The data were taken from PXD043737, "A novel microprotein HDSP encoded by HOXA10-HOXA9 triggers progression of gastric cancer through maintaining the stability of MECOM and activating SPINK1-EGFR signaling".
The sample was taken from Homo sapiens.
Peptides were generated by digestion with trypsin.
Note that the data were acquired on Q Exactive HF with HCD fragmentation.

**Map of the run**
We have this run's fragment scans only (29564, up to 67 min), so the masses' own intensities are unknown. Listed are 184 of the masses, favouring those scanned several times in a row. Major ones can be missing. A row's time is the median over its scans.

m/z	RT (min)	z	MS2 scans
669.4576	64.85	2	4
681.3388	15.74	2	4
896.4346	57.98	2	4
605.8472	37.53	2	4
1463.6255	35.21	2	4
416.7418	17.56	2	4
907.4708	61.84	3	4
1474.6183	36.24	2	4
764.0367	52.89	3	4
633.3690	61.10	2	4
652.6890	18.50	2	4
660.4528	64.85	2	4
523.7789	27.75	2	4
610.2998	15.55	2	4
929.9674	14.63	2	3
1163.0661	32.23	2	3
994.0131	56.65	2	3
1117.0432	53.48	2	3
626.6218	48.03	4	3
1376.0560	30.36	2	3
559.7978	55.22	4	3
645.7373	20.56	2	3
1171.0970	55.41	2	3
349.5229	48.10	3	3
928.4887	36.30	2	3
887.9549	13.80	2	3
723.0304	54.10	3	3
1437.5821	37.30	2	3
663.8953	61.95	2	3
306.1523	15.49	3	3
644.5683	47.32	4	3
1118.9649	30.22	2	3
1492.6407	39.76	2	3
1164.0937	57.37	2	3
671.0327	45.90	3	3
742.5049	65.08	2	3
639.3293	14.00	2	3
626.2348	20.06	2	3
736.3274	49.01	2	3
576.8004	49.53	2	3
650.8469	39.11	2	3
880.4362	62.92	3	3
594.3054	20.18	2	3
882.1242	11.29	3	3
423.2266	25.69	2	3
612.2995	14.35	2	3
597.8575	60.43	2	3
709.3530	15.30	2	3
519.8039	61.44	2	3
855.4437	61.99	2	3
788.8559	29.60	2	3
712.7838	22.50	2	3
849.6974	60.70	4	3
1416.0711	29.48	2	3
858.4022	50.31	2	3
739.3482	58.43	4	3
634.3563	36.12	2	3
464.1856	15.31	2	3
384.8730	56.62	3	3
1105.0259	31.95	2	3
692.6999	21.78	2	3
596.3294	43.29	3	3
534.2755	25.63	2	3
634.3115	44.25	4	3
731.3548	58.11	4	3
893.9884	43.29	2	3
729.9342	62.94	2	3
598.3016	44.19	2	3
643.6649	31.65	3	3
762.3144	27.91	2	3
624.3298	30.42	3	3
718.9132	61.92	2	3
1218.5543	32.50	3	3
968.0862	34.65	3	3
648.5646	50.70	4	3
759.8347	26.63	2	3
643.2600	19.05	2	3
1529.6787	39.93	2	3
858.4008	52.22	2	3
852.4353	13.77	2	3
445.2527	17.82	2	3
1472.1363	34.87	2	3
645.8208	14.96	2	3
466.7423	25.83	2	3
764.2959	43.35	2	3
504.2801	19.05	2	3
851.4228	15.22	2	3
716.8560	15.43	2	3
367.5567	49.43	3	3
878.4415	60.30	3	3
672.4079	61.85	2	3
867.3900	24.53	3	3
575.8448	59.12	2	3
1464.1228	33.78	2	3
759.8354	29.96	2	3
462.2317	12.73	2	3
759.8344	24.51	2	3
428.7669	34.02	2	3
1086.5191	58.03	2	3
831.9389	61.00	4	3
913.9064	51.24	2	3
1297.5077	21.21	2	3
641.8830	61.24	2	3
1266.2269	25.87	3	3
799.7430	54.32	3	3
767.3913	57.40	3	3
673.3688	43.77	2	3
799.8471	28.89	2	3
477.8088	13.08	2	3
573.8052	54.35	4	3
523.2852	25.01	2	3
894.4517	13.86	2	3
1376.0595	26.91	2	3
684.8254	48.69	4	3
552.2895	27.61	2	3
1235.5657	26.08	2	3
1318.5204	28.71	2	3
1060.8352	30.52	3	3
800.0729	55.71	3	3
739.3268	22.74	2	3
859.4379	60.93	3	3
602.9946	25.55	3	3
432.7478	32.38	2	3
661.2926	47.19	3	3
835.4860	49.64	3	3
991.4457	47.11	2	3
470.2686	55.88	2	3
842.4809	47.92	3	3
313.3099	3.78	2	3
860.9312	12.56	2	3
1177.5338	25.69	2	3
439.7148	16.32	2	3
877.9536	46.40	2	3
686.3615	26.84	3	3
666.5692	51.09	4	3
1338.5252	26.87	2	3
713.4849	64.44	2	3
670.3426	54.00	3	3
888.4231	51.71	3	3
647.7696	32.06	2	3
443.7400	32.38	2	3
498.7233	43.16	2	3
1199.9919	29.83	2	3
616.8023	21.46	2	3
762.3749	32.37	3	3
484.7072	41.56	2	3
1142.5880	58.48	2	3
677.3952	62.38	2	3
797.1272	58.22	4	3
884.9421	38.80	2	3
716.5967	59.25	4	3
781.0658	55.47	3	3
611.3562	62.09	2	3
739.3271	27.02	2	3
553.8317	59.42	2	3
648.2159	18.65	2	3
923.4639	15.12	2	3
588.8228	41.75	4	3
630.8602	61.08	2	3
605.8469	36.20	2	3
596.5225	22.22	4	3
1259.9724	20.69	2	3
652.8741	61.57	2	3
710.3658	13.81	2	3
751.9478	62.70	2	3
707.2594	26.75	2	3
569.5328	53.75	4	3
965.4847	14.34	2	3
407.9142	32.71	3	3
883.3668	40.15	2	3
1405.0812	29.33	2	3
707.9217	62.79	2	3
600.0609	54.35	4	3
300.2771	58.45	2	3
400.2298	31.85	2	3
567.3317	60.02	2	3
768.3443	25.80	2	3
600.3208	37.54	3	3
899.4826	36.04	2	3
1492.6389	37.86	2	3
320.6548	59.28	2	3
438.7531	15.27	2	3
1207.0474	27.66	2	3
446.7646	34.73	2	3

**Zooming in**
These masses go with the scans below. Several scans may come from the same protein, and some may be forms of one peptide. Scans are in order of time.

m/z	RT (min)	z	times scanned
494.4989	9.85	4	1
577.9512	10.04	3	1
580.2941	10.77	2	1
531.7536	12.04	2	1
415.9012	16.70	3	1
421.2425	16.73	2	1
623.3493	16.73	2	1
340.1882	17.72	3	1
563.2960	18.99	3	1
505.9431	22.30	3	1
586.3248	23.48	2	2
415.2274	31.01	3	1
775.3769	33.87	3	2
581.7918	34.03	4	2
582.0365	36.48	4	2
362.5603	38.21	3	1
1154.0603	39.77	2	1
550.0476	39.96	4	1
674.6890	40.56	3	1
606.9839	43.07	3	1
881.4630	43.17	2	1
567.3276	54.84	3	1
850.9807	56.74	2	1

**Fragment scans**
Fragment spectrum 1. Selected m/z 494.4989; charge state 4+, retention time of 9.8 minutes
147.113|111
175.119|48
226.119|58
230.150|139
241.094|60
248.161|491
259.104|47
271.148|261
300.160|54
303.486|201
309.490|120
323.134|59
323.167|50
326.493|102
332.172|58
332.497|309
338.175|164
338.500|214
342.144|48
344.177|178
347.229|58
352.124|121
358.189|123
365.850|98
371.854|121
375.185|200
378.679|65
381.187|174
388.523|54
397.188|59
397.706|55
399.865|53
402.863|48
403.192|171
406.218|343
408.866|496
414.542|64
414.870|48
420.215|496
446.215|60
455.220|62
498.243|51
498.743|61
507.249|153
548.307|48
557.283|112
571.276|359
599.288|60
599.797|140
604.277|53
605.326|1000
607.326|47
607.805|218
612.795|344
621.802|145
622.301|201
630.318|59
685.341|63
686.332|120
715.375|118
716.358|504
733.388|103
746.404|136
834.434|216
Candidates, best first:
- SRGRASSHSSQTQGGGSVTK	firm, 99%
Fragment ions: 147.113 (y1), 230.150 (y2-H2O), 248.161 (y2), 259.104 (internal-GGGS), 309.490 (b9+++), 338.500 (b10+++), 347.229 (y3), 358.189 (y8-H2O++), 381.187 (b11+++), 414.870 (b12+++), 420.215 (b8++), 455.220 (b9-NH3++), 498.243 (b10-H2O++), 498.743 (b10-H2O++ iso1), 507.249 (b10++), 548.307 (y6), 571.276 (b11++), 605.326 (y7), 612.795 (b12-H2O++), 621.802 (b12++), 622.301 (b12++ iso1), 685.341 (b7-NH3), 715.375 (y8-H2O), 716.358 (y8-NH3), 733.388 (y8), 834.434 (y9)

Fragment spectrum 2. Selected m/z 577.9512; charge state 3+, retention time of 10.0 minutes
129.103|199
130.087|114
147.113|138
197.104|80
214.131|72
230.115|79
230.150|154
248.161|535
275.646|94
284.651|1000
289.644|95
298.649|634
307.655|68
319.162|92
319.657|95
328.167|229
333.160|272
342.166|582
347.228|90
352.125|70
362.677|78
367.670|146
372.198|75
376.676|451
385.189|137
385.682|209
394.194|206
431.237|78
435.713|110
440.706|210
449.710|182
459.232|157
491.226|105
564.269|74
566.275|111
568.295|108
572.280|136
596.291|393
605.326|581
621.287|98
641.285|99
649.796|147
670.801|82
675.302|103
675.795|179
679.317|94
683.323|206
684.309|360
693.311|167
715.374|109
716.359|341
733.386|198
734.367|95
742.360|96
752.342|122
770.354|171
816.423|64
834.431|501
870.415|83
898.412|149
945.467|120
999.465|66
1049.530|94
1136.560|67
Relative to scan 1, the neutral mass is about 243.13 Da lighter. Recurring here: that scan's y1, y2, y3, y7, y8 and y9. Moved by the same mass, divided by the ion's charge: scan 1's b8++ to 298.649 (b6++ here), b10++ to 385.682 (b8++ here), b11++ to 449.710 (b9++ here).
Candidates, best first:
- GRASSHSSQTQGGGSVTK	firm, 99%
Fragment ions: 129.103 (y1-H2O), 130.087 (y1-NH3), 147.113 (y1), 197.104 (b2-NH3), 214.131 (b2), 230.115 (internal-QT), 230.150 (y2-H2O), 248.161 (y2), 289.644 (b6-H2O++), 298.649 (b6++), 333.160 (b7-H2O++), 342.166 (b7++), 347.228 (y3), 372.198 (b4), 376.676 (b8-H2O++), 385.682 (b8++), 431.237 (a5), 440.706 (b9-H2O++), 449.710 (b9++), 459.232 (b5), 491.226 (b10-H2O++), 564.269 (b11++), 568.295 (a6), 572.280 (prec-NH3+++), 596.291 (b6), 605.326 (y7), 621.287 (b13++), 641.285 (b14-NH3++), 649.796 (b14++), 683.323 (b7), 684.309 (b15-H2O++), 693.311 (b15++), 715.374 (y8-H2O), 716.359 (y8-NH3), 733.386 (y8), 742.360 (a8), 752.342 (b8-H2O), 770.354 (b8), 816.423 (y9-H2O), 834.431 (y9), 870.415 (a9), 898.412 (b9), 945.467 (y10-NH3), 999.465 (b10), 1049.530 (y11), 1136.560 (y12)

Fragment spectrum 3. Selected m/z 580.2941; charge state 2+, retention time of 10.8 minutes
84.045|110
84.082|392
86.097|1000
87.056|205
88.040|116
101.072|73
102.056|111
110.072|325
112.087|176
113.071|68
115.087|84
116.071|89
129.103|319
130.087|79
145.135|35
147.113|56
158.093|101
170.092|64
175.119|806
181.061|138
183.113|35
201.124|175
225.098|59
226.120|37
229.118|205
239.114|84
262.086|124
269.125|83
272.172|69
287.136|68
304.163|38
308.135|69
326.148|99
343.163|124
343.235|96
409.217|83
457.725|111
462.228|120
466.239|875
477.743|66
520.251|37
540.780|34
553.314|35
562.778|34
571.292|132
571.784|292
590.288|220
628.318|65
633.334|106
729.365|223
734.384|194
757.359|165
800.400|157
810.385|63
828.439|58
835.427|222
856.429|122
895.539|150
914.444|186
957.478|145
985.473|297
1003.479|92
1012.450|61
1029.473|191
Candidates, best first:
- LDNARQSAER	firm, 99%
Fragment ions: 84.045 (imm E-H2O), 86.097 (imm L/I), 87.056 (imm N), 88.040 (imm D), 101.072 (imm Q), 102.056 (imm E), 112.087 (imm R-NH3), 158.093 (y1-NH3), 175.119 (y1), 201.124 (a2), 229.118 (b2), 287.136 (y2-NH3), 304.163 (y2), 343.163 (b3), 409.217 (y7++), 457.725 (y8-NH3++), 462.228 (y4), 466.239 (y8++), 571.292 (prec-H2O++), 571.784 (prec-NH3++), 590.288 (y5), 729.365 (y6-NH3), 800.400 (y7-NH3), 856.429 (b8), 914.444 (y8-NH3), 957.478 (a9), 985.473 (b9), 1029.473 (y9-NH3)

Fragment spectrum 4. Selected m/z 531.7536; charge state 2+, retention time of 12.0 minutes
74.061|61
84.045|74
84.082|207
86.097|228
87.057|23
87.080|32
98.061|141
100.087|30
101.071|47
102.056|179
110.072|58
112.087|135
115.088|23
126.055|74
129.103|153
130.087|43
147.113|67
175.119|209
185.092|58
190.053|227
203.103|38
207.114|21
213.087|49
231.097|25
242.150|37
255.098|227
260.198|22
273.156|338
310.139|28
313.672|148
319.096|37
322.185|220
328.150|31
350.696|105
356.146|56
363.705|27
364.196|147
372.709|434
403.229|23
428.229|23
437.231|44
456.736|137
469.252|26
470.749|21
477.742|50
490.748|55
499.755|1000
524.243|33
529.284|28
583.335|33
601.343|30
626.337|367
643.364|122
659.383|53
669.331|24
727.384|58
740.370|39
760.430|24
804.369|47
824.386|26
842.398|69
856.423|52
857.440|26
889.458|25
Candidates, best first:
- [+42.0106]-M[+15.9949]ETPSQRR	firm, 99%
Fragment ions: 74.061 (imm T), 84.045 (imm E-H2O), 101.071 (imm Q), 102.056 (imm E), 112.087 (imm R-NH3), 175.119 (y1), 190.053 (b1), 255.098 (b2-CH4SO), 310.139 (internal-ETP-H2O), 313.672 (y5-NH3++), 319.096 (b2), 322.185 (y5++), 328.150 (internal-ETP), 356.146 (b3-CH4SO), 363.705 (y6-H2O++), 364.196 (y6-NH3++), 372.709 (y6++), 428.229 (y7-H2O++), 437.231 (y7++), 469.252 (internal-PSQR), 499.755 (prec-CH4SO++), 529.284 (y4-NH3), 626.337 (y5-NH3), 643.364 (y5), 727.384 (y6-NH3), 824.386 (b7-CH4SO), 856.423 (y7-NH3)

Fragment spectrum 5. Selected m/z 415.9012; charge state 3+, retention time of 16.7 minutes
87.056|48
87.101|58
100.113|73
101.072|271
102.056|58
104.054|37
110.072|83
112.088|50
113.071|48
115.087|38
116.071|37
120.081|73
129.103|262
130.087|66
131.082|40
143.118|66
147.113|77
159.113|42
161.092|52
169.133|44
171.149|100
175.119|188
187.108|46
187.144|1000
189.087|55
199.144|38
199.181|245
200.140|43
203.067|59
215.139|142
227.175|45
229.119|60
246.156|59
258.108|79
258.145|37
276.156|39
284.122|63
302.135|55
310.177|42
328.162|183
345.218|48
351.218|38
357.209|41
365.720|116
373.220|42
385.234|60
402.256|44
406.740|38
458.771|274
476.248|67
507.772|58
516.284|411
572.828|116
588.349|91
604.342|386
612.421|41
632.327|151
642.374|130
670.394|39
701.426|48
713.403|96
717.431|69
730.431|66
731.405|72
Candidates, best first:
- TLDSVAKERAR	firm, 99%
Fragment ions: 102.056 (imm E), 112.088 (imm R-NH3), 159.113 (internal-SV-CO), 175.119 (y1), 187.108 (internal-SV), 187.144 (a2), 200.140 (internal-AK), 203.067 (internal-DS), 215.139 (b2), 229.119 (internal-LD), 246.156 (y2), 258.145 (internal-KE), 284.122 (internal-DSV-H2O), 302.135 (internal-DSV), 357.209 (y6-NH3++), 365.720 (y6++), 385.234 (y3-NH3), 402.256 (y3), 406.740 (y7-NH3++), 458.771 (y8++), 507.772 (y9-NH3++), 516.284 (y9++), 572.828 (y10++), 642.374 (y5-NH3), 713.403 (y6-NH3), 730.431 (y6)

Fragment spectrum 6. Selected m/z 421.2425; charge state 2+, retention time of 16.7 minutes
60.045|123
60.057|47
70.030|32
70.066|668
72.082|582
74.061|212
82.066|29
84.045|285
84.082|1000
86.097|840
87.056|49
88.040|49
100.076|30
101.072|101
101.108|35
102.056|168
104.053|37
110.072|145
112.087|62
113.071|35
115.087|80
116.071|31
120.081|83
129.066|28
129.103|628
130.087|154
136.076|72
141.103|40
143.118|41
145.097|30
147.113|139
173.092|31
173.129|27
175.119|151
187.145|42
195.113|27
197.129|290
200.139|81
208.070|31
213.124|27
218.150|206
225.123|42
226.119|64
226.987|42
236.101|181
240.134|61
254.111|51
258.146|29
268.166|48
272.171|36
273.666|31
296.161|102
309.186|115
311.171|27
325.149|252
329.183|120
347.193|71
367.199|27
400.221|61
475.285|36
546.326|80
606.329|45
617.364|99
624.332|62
Candidates, best first:
- [-17.0265]-QLAAKEAK	firm, 99%
Fragment ions: 84.045 (a1), 84.082 (imm K-NH3), 86.097 (imm L/I), 101.072 (imm Q), 101.108 (imm K), 102.056 (imm E), 129.103 (y1-H2O), 130.087 (y1-NH3), 147.113 (y1), 197.129 (a2), 200.139 (y2-H2O), 218.150 (y2), 225.123 (b2), 268.166 (a3), 273.666 (y5++), 296.161 (b3), 309.186 (y6++), 329.183 (y3-H2O), 347.193 (y3), 367.199 (b4), 400.221 (internal-AAKE), 475.285 (y4), 546.326 (y5), 606.329 (b6-H2O), 617.364 (y6), 624.332 (b6)

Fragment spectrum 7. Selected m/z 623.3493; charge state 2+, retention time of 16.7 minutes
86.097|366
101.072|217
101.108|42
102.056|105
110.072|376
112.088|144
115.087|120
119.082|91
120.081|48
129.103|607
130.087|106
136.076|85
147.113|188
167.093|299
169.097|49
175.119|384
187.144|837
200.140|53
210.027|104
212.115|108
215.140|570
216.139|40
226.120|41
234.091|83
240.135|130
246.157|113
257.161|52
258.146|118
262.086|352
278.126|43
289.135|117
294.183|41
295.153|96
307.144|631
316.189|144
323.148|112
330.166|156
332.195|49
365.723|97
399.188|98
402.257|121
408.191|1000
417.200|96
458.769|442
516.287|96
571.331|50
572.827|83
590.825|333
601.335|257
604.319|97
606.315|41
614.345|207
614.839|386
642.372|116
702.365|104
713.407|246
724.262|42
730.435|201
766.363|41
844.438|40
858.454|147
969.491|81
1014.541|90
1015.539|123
The same neutral mass as scan 5, at another charge and at about the same time. Shared peaks include that scan's y1, y2, y3, y6, y6++, y8++, y9++ and y10++.
Candidates, best first:
- TLDSVAKERAR	firm, 99%
Fragment ions: 86.097 (imm L/I), 101.108 (imm K), 102.056 (imm E), 112.088 (imm R-NH3), 175.119 (y1), 187.144 (a2), 200.140 (internal-AK), 215.140 (b2), 240.135 (internal-KE-H2O), 246.157 (y2), 258.146 (internal-KE), 330.166 (b3), 365.723 (y6++), 399.188 (b4-H2O), 402.257 (y3), 417.200 (b4), 458.769 (y8++), 516.287 (y9++), 572.827 (y10++), 614.345 (prec-H2O++), 614.839 (prec-NH3++), 642.372 (y5-NH3), 713.407 (y6-NH3), 730.435 (y6), 844.438 (b8), 1014.541 (y9-NH3)

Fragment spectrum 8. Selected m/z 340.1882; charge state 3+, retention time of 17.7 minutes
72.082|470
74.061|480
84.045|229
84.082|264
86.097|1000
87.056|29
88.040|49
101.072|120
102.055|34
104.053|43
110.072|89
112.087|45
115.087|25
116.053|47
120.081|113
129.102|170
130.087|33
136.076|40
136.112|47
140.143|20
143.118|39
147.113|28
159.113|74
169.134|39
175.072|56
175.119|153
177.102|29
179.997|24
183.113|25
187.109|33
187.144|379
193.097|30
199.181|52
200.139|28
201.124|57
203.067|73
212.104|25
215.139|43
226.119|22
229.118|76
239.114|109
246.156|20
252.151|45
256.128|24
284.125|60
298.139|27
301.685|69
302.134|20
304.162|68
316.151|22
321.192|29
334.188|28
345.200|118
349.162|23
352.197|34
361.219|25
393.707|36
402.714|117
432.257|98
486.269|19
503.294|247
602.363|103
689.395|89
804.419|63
Against scan 5, this peptide measures about 227.14 Da lighter. The peaks in common include scan 5's b2 and y1. Shifted by that mass, divided by the ion's charge: scan 5's y6 to 503.294 (y4 here), y6++ to 252.151 (y4++ here), y8++ to 345.200 (y6++ here), y9++ to 402.714 (y7++ here).
Candidates, best first:
- TLDSVAKER	firm, 99%
Fragment ions: 72.082 (imm V), 74.061 (a1), 84.045 (imm E-H2O), 84.082 (imm K-NH3), 86.097 (imm L/I), 88.040 (imm D), 102.055 (imm E), 112.087 (imm R-NH3), 159.113 (internal-SV-CO), 175.072 (internal-DS-CO), 175.119 (y1), 187.109 (internal-SV), 187.144 (a2), 200.139 (internal-AK), 201.124 (internal-LD-CO), 203.067 (internal-DS), 215.139 (b2), 229.118 (internal-LD), 252.151 (y4++), 284.125 (internal-DSV-H2O), 298.139 (internal-LDS-H2O), 301.685 (y5++), 302.134 (internal-DSV), 304.162 (y2), 316.151 (internal-LDS), 334.188 (prec-H2O+++), 345.200 (y6++), 393.707 (y7-H2O++), 402.714 (y7++), 432.257 (y3), 486.269 (y4-NH3), 503.294 (y4), 602.363 (y5), 689.395 (y6), 804.419 (y7)

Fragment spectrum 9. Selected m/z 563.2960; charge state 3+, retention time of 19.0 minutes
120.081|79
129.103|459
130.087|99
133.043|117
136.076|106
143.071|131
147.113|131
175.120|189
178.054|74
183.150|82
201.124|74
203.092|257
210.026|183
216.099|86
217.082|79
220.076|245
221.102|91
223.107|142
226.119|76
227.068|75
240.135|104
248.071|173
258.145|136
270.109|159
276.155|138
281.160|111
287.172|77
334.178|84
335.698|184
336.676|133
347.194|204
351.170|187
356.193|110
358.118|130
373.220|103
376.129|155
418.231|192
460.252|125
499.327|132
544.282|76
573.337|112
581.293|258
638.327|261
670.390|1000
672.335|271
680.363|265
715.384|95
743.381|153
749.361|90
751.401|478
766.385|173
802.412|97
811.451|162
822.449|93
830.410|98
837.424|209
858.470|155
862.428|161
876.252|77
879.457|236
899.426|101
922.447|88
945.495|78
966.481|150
Candidates, best first:
- ATRSGAQASSTPLSPTR	firm, 99%
Fragment ions: 175.120 (y1), 216.099 (internal-SGA), 287.172 (y5++), 335.698 (y6++), 336.676 (b7++), 356.193 (y3-NH3), 373.220 (y3), 460.252 (y4), 544.282 (b6), 573.337 (y5), 670.390 (y6), 715.384 (a8), 743.381 (b8), 830.410 (b9), 858.470 (y8), 899.426 (b10-H2O), 945.495 (y9)

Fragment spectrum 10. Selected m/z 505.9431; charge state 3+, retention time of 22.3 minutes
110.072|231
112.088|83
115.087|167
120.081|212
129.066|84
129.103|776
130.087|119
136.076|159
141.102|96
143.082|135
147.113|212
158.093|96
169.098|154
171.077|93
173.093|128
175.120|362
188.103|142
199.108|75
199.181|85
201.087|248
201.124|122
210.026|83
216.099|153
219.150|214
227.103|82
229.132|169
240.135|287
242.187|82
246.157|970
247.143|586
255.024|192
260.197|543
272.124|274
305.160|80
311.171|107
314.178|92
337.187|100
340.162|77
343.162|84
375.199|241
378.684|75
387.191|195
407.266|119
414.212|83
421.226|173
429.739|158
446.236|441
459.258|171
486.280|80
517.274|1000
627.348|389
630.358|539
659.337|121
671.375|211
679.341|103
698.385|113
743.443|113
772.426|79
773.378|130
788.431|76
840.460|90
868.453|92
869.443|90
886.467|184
Candidates, best first:
- NTKKEGDLIAAQ[+0.9840]AR	firm, 99%
Fragment ions: 112.088 (imm R-NH3), 115.087 (internal-AA-CO), 143.082 (internal-AA), 158.093 (y1-NH3), 173.093 (internal-AQ[+0.9840]-CO), 175.120 (y1), 188.103 (y3++), 201.087 (internal-AQ[+0.9840]), 216.099 (b2), 229.132 (y2-NH3), 246.157 (y2), 272.124 (internal-AAQ[+0.9840]), 343.162 (internal-AAQ[+0.9840]A), 375.199 (y3), 378.684 (b7-NH3++), 387.191 (b7++), 421.226 (y8-NH3++), 429.739 (y8++), 446.236 (y4), 517.274 (y5), 630.358 (y6), 743.443 (y7), 773.378 (b7), 840.460 (y8-H2O), 868.453 (b8-H2O), 869.443 (b8-NH3), 886.467 (b8)

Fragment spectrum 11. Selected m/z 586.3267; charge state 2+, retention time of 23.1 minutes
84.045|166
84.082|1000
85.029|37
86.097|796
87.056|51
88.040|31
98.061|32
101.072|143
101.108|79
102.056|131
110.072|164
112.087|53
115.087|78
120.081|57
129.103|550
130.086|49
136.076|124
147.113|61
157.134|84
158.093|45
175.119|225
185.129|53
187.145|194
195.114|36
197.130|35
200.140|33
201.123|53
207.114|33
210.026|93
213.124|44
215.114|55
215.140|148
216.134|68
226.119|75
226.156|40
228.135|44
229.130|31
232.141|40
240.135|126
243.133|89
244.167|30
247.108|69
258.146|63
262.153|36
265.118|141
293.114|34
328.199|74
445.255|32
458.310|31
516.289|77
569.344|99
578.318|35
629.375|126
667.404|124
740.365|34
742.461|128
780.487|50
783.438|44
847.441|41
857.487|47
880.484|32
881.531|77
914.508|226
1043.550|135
Candidates, best first:
- KEGDLIAAQAR	firm, 99%
Fragment ions: 84.045 (imm E-H2O), 84.082 (imm K-NH3), 86.097 (imm L/I), 88.040 (imm D), 101.072 (imm Q), 101.108 (a1), 102.056 (imm E), 112.087 (imm R-NH3), 158.093 (y1-NH3), 175.119 (y1), 229.130 (y2-NH3), 240.135 (b2-H2O), 258.146 (b2), 445.255 (y4), 516.289 (y5), 629.375 (y6), 742.461 (y7), 857.487 (y8), 914.508 (y9), 1043.550 (y10)

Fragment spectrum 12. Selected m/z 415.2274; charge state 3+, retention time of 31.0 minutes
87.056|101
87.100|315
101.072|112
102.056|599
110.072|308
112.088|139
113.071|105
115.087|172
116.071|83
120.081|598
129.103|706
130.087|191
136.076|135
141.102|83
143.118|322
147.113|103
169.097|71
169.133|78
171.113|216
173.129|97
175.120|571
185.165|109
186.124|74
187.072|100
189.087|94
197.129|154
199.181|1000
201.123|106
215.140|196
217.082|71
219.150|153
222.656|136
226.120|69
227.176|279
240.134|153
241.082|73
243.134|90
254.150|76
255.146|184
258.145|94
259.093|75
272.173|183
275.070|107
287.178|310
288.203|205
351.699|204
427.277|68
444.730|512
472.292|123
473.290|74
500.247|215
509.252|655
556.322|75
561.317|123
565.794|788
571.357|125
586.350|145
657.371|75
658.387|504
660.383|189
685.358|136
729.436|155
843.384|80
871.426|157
Candidates, best first:
- LLEGEEERLR	firm, 99%
Fragment ions: 102.056 (imm E), 112.088 (imm R-NH3), 175.120 (y1), 199.181 (a2), 222.656 (y3++), 227.176 (b2), 287.178 (y4++), 288.203 (y2), 351.699 (y5++), 427.277 (y3-NH3), 444.730 (y7++), 500.247 (y8-H2O++), 509.252 (y8++), 556.322 (y4-NH3), 565.794 (y9++), 685.358 (y5-NH3), 871.426 (y7-NH3)

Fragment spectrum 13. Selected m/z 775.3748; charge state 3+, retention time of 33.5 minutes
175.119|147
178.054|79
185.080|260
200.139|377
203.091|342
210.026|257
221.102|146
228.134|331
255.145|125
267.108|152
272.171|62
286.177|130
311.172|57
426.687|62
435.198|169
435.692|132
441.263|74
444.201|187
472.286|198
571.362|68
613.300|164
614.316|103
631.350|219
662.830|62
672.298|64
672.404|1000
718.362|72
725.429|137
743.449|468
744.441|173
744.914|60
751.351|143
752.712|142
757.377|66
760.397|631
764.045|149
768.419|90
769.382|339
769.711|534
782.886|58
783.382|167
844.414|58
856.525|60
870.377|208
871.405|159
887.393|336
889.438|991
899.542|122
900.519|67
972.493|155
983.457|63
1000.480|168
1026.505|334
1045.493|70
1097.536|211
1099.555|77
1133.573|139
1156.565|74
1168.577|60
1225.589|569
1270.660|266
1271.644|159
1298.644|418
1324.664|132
Candidates, best first:
- QSAERNSNLVGAAHEELQQSR	good, 90%
Fragment ions: 175.119 (y1), 200.139 (internal-NL-CO), 228.134 (internal-NL), 267.108 (internal-HE), 435.198 (b8-H2O++), 435.692 (b8-NH3++), 444.201 (b8++), 613.300 (y11++), 614.316 (b12++), 631.350 (y5), 662.830 (y12++), 718.362 (b14++), 760.397 (y6), 769.382 (prec-H2O+++), 769.711 (prec-NH3+++), 782.886 (b15++), 870.377 (b8-NH3), 887.393 (b8), 889.438 (y7), 972.493 (a9), 983.457 (b9-NH3), 1000.480 (b9), 1026.505 (y8), 1097.536 (y9), 1099.555 (b10), 1156.565 (b11), 1168.577 (y10), 1225.589 (y11), 1270.660 (a13), 1298.644 (b13), 1324.664 (y12)

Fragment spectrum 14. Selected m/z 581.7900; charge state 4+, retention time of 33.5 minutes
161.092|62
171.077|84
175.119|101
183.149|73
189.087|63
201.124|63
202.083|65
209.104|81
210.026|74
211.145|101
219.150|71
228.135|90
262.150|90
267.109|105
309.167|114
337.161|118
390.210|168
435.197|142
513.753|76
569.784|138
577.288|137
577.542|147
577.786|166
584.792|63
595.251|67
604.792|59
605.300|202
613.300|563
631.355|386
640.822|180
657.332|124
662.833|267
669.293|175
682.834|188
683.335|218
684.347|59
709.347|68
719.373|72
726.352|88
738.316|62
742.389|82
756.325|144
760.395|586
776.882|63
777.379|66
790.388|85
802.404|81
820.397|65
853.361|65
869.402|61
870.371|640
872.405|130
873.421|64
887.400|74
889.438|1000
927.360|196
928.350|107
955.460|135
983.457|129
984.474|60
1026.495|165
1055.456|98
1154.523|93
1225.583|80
Same neutral mass as scan 13, at another charge and at about the same time. Recurring here: scan 13's y1, y5, y6, y7, y8, y11, y11++ and y12++.
Candidates, best first:
- QSAERNSNLVGAAHEELQQSR	firm, 99%
Fragment ions: 175.119 (y1), 202.083 (internal-NS), 209.104 (internal-AH), 228.135 (internal-NL), 262.150 (y2), 267.109 (internal-HE), 337.161 (internal-GAAH), 390.210 (y3), 435.197 (b8-H2O++), 513.753 (y8++), 569.784 (b11-H2O++), 577.288 (prec-H2O++++), 577.542 (prec-H2O++++ iso1), 584.792 (y10++), 604.792 (y11-NH3++), 605.300 (b12-H2O++), 613.300 (y11++), 631.355 (y5), 640.822 (b13-H2O++), 662.833 (y12++), 669.293 (b6-NH3), 709.347 (b14-H2O++), 719.373 (y13++), 742.389 (y6-H2O), 756.325 (b7-NH3), 760.395 (y6), 870.371 (b8-NH3), 872.405 (y7-NH3), 887.400 (b8), 889.438 (y7), 983.457 (b9-NH3), 1026.495 (y8), 1225.583 (y11)

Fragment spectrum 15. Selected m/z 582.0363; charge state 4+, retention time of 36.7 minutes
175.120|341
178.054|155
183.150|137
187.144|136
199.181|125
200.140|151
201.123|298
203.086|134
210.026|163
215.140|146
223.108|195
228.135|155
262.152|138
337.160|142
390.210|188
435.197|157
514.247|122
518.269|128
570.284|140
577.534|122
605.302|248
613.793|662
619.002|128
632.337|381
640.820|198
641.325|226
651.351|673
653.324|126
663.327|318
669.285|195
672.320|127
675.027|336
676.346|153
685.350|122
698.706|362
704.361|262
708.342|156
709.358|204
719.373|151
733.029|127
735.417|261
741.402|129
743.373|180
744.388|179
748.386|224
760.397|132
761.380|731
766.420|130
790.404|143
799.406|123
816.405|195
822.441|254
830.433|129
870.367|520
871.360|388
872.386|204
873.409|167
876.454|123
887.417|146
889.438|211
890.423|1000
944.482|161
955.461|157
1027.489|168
Relative to scan 14, this peptide measures about 0.99 Da heavier. Recurring here: that scan's y1, y2 and y3. Moved by the same mass, divided by the ion's charge: that scan's y5 to 632.337, y6 to 761.380, y7 to 890.423, y8 to 1027.489, y8++ to 514.247.
Candidates, best first:
- QSAERNSNLVGAAHEELQ[+0.9840]QSR	tentative, 60%
- QSAERNSNLVGAAHEELQQ[+0.9840]SR	speculative, 5%
These differ only in where the modification sits.
Fragment ions (best match): 175.120 (y1), 200.140 (internal-NL-CO), 228.135 (internal-NL), 262.152 (y2), 337.160 (internal-GAAH), 390.210 (y3), 435.197 (b8-H2O++), 514.247 (y8++), 518.269 (y14+++), 577.534 (prec-H2O++++), 605.302 (b12-H2O++), 613.793 (y11++), 632.337 (y5), 640.820 (b13-H2O++), 641.325 (b13-H2O++ iso1), 663.327 (y12++), 709.358 (b14-H2O++), 733.029 (y20+++), 743.373 (y6-H2O), 761.380 (y6), 870.367 (b8-NH3), 890.423 (y7), 1027.489 (y8)

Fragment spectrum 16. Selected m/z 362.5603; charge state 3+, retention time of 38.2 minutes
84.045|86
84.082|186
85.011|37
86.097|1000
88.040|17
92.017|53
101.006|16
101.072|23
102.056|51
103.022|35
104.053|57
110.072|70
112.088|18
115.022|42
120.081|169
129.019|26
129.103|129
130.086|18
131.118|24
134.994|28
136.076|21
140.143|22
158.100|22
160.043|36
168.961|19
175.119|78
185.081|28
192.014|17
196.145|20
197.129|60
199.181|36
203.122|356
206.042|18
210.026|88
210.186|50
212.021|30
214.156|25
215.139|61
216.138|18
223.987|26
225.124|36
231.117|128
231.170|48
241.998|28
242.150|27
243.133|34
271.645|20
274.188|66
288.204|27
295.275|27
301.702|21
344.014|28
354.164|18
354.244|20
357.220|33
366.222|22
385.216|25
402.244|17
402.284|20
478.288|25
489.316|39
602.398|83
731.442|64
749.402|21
Candidates, best first:
- LQLELSKVR	firm, 99%
Fragment ions: 84.045 (imm E-H2O), 84.082 (imm K-NH3), 86.097 (imm L/I), 101.072 (imm Q), 102.056 (imm E), 112.088 (imm R-NH3), 175.119 (y1), 214.156 (a2), 225.124 (b2-NH3), 242.150 (b2), 274.188 (y2), 301.702 (y5++), 357.220 (y6-H2O++), 366.222 (y6++), 402.284 (y3), 478.288 (y8-NH3++), 489.316 (y4), 602.398 (y5), 731.442 (y6)

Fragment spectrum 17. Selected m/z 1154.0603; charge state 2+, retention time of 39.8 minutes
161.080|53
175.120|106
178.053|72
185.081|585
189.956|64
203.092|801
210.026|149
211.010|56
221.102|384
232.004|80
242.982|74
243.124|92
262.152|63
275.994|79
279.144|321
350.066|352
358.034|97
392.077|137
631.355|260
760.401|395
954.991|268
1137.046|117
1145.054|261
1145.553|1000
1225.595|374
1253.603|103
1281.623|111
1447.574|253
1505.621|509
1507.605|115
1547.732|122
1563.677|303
Against scan 13, this peptide measures about 17.00 Da lighter. Recurring here: scan 13's y1, y5, y6 and y11. Moved by the same mass: that scan's b13 to 1281.623.
Candidates, best first:
- [-17.0265]-QSAERNSNLVGAAHEELQQSR	good, 90%
Fragment ions: 175.120 (y1), 262.152 (y2), 631.355 (y5), 760.401 (y6), 954.991 (y17++), 1145.054 (prec-H2O++), 1145.553 (prec-NH3++), 1225.595 (y11), 1281.623 (b13), 1547.732 (b15)

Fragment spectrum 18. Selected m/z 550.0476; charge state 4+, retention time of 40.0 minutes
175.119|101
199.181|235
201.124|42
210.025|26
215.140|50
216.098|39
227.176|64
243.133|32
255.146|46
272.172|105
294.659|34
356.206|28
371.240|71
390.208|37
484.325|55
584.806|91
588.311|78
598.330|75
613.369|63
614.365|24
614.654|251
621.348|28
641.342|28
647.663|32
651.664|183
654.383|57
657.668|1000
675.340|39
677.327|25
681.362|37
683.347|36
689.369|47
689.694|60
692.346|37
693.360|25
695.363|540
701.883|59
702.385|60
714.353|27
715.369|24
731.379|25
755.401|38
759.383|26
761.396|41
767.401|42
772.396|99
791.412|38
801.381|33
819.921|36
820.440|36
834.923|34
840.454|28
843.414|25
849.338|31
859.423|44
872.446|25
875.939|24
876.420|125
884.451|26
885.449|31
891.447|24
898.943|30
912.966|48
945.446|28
Candidates, best first:
- LLEGEEERLRLSPSPTSQR	firm, 99%
Fragment ions: 175.119 (y1), 199.181 (a2), 201.124 (internal-LS), 215.140 (internal-LE-CO), 216.098 (internal-SQ), 227.176 (b2), 243.133 (internal-LE), 294.659 (y5++), 390.208 (y3), 588.311 (y5), 614.654 (y16+++), 621.348 (y11++), 657.668 (y17+++), 675.340 (y6), 695.363 (y18+++), 772.396 (y7), 859.423 (y8), 884.451 (y15-NH3++), 912.966 (y16-NH3++)

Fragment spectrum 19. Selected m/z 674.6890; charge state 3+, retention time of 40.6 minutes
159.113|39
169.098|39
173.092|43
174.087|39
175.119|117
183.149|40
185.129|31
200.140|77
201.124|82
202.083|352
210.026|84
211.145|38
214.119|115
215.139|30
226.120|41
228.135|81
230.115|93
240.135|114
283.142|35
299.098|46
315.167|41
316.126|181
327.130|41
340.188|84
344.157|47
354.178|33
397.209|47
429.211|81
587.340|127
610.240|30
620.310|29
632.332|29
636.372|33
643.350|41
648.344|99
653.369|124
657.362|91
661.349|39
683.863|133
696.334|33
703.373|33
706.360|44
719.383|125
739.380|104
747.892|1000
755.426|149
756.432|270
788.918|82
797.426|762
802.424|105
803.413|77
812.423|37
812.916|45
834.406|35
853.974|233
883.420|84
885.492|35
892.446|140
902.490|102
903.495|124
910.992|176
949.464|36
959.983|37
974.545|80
Candidates, best first:
- NSNLVGAAHEELQQSRIR	good, 90%
Fragment ions: 174.087 (a2), 175.119 (y1), 200.140 (internal-NL-CO), 202.083 (b2), 228.135 (internal-NL), 299.098 (b3-NH3), 315.167 (internal-SNL), 316.126 (b3), 344.157 (internal-QQS), 429.211 (b4), 648.344 (y10++), 683.863 (y11++), 719.383 (y12++), 739.380 (y13-NH3++), 747.892 (y13++), 788.918 (y14-NH3++), 797.426 (y14++), 853.974 (y15++), 910.992 (y16++)

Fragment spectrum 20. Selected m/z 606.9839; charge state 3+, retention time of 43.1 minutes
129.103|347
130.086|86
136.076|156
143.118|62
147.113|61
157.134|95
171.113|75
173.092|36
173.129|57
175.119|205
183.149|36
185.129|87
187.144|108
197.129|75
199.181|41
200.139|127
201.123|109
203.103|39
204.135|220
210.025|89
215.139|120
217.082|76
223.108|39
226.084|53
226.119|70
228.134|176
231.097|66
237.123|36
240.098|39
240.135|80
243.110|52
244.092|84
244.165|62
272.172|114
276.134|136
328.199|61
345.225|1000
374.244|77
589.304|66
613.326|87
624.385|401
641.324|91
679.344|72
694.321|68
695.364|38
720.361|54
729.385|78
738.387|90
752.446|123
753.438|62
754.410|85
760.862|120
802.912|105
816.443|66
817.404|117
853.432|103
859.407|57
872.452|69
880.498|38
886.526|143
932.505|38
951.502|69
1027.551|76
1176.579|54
Candidates, best first:
- ITESEEVVSRE[+57.0215]VSGIK	speculative, 20%
- ITESEE[+57.0215]VVSREVSGIK	speculative, 5%
These differ only in where the modification sits.
Fragment ions (best match): 129.103 (y1-H2O), 130.086 (y1-NH3), 147.113 (y1), 187.144 (a2), 197.129 (b2-H2O), 215.139 (b2), 729.385 (y13-H2O++), 738.387 (y13++), 802.912 (y14++), 853.432 (y15++), 932.505 (y8)

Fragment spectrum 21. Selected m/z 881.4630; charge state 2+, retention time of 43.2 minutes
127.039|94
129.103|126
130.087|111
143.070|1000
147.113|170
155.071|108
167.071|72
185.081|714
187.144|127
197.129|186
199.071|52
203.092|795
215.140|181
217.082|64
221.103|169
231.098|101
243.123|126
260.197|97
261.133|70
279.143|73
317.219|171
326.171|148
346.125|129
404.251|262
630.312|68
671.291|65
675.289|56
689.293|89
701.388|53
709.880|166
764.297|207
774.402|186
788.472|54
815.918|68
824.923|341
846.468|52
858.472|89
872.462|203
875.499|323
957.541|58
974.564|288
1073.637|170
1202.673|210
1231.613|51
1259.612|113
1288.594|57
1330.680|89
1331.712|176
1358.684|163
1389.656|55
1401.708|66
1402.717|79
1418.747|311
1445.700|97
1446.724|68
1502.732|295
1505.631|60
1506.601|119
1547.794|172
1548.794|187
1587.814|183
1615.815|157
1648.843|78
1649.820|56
Candidates, best first:
- ITESEEVVSREVSGIK	firm, 99%
Fragment ions: 129.103 (y1-H2O), 130.087 (y1-NH3), 147.113 (y1), 187.144 (a2), 197.129 (b2-H2O), 199.071 (internal-ES-H2O), 215.140 (b2), 217.082 (internal-ES), 231.098 (internal-TE), 260.197 (y2), 317.219 (y3), 326.171 (b3-H2O), 346.125 (internal-ESE), 404.251 (y4), 630.312 (b11++), 671.291 (b6-H2O), 689.293 (b6), 709.880 (y13++), 774.402 (y14++), 788.472 (y7), 815.918 (y15-H2O++), 824.923 (y15++), 858.472 (y8-NH3), 872.462 (prec-H2O++), 875.499 (y8), 957.541 (y9-NH3), 974.564 (y9), 1073.637 (y10), 1202.673 (y11), 1231.613 (a11), 1259.612 (b11), 1330.680 (a12), 1331.712 (y12), 1358.684 (b12), 1401.708 (y13-NH3), 1402.717 (y13-NH3 iso1), 1418.747 (y13), 1445.700 (b13), 1502.732 (b14), 1547.794 (y14), 1548.794 (y14 iso1), 1615.815 (b15), 1648.843 (y15)

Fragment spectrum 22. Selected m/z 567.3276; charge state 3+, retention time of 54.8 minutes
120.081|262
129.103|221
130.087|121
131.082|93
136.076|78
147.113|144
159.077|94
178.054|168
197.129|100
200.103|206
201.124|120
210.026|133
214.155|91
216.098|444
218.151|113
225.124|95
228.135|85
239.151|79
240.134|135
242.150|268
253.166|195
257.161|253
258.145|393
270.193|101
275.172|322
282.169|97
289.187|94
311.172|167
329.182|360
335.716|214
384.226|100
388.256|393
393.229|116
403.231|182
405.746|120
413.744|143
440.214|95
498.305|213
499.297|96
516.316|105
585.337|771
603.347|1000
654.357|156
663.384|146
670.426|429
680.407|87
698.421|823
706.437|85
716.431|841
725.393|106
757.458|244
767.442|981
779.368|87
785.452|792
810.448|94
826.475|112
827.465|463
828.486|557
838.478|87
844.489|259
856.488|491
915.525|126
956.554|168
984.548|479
Candidates, best first:
- IRIDSLSAQLSQLQK	firm, 99%
Fragment ions: 129.103 (y1-H2O), 130.087 (y1-NH3), 131.082 (internal-SA-CO), 147.113 (y1), 159.077 (internal-SA), 200.103 (internal-AQ), 201.124 (internal-SL), 214.155 (internal-QL-CO), 216.098 (internal-SQ), 242.150 (internal-QL), 253.166 (b2-NH3), 257.161 (y2-H2O), 258.145 (y2-NH3), 270.193 (b2), 275.172 (y2), 311.172 (internal-QLS-H2O), 329.182 (internal-QLS), 384.226 (b7-H2O++), 388.256 (y3), 393.229 (b7++), 413.744 (y7-H2O++), 498.305 (b4), 516.316 (y4), 585.337 (b5), 603.347 (y5), 670.426 (a6), 680.407 (b6-H2O), 698.421 (b6), 716.431 (y6), 757.458 (a7), 767.442 (b7-H2O), 785.452 (b7), 826.475 (y7-H2O), 827.465 (y7-NH3), 838.478 (b8-H2O), 844.489 (y7), 856.488 (b8), 915.525 (y8), 956.554 (a9), 984.548 (b9)

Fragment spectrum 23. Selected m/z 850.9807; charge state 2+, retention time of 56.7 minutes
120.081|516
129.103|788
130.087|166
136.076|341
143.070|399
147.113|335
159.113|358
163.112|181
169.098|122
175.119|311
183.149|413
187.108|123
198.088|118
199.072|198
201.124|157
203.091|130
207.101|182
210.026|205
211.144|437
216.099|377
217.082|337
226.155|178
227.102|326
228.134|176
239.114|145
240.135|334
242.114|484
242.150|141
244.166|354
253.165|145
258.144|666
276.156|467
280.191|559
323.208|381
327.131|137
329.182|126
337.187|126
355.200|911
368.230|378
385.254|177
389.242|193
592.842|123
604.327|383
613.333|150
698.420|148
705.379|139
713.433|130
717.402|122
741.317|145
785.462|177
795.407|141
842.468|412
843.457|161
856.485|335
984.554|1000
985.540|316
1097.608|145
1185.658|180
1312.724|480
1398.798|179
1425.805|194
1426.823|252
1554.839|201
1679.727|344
Relative to scan 22, the neutral mass is about 0.99 Da heavier. The peaks in common include scan 22's b6, b7, b8, b9 and y1. Shifted by that mass: that scan's y2 to 276.156, y3 to 389.242, y5 to 604.327, y6 to 717.402.
Candidates, best first:
- IRIDSLSAQLSQLQ[+0.9840]K	firm, 99%
Fragment ions: 129.103 (y1-H2O), 130.087 (y1-NH3), 147.113 (y1), 253.165 (b2-NH3), 258.144 (y2-H2O), 276.156 (y2), 329.182 (internal-QLS), 389.242 (y3), 592.842 (b11++), 604.327 (y5), 698.420 (b6), 717.402 (y6), 785.462 (b7), 842.468 (prec-NH3++), 856.485 (b8), 984.554 (b9), 985.540 (y9-H2O), 1185.658 (y11-H2O), 1312.724 (b12), 1425.805 (b13), 1554.839 (b14)

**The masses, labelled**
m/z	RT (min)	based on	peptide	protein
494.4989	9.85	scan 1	SRGRASSHSSQTQGGGSVTK	LMNA
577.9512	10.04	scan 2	GRASSHSSQTQGGGSVTK	LMNA
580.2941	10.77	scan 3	LDNARQSAER	LMNA
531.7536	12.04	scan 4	[+42.0106]-M[+15.9949]ETPSQRR	LMNA
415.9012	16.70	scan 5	TLDSVAKERAR	LMNA
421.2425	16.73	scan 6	[-17.0265]-QLAAKEAK	LMNA
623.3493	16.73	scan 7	TLDSVAKERAR	LMNA
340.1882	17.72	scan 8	TLDSVAKER	LMNA
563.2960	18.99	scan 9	ATRSGAQASSTPLSPTR	LMNA
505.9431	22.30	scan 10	NTKKEGDLIAAQ[+0.9840]AR	LMNA
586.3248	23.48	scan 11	KEGDLIAAQAR	LMNA
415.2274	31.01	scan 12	LLEGEEERLR	LMNA
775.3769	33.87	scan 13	QSAERNSNLVGAAHEELQQSR	LMNA
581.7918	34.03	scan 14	QSAERNSNLVGAAHEELQQSR	LMNA
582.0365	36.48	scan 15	QSAERNSNLVGAAHEELQ[+0.9840]QSR (uncertain)	LMNA, if the peptide is right
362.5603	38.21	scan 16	LQLELSKVR	LMNA
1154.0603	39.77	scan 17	[-17.0265]-QSAERNSNLVGAAHEELQQSR	LMNA
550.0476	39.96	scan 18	LLEGEEERLRLSPSPTSQR	LMNA
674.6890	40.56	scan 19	NSNLVGAAHEELQQSRIR	LMNA
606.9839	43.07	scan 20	ITESEEVVSRE[+57.0215]VSGIK (only a guess)	LMNA, if the peptide is right
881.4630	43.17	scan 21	ITESEEVVSREVSGIK	LMNA
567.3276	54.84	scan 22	IRIDSLSAQLSQLQK	LMNA
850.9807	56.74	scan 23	IRIDSLSAQLSQLQ[+0.9840]K	LMNA

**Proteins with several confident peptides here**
- Scans 1, 2, 3, 4, 5, 6, 7, 8, 9, 10, 11, 12, 13, 14, 16, 17, 18, 19, 21, 22 and 23: 17 peptides of Prelamin-A/C (LMNA, P02545). These scans cover residues 1-25, 63-78, 91-110, 120-133, 271-319 and 379-417 of its 664 residues. Scans 15 and 20 may belong here too.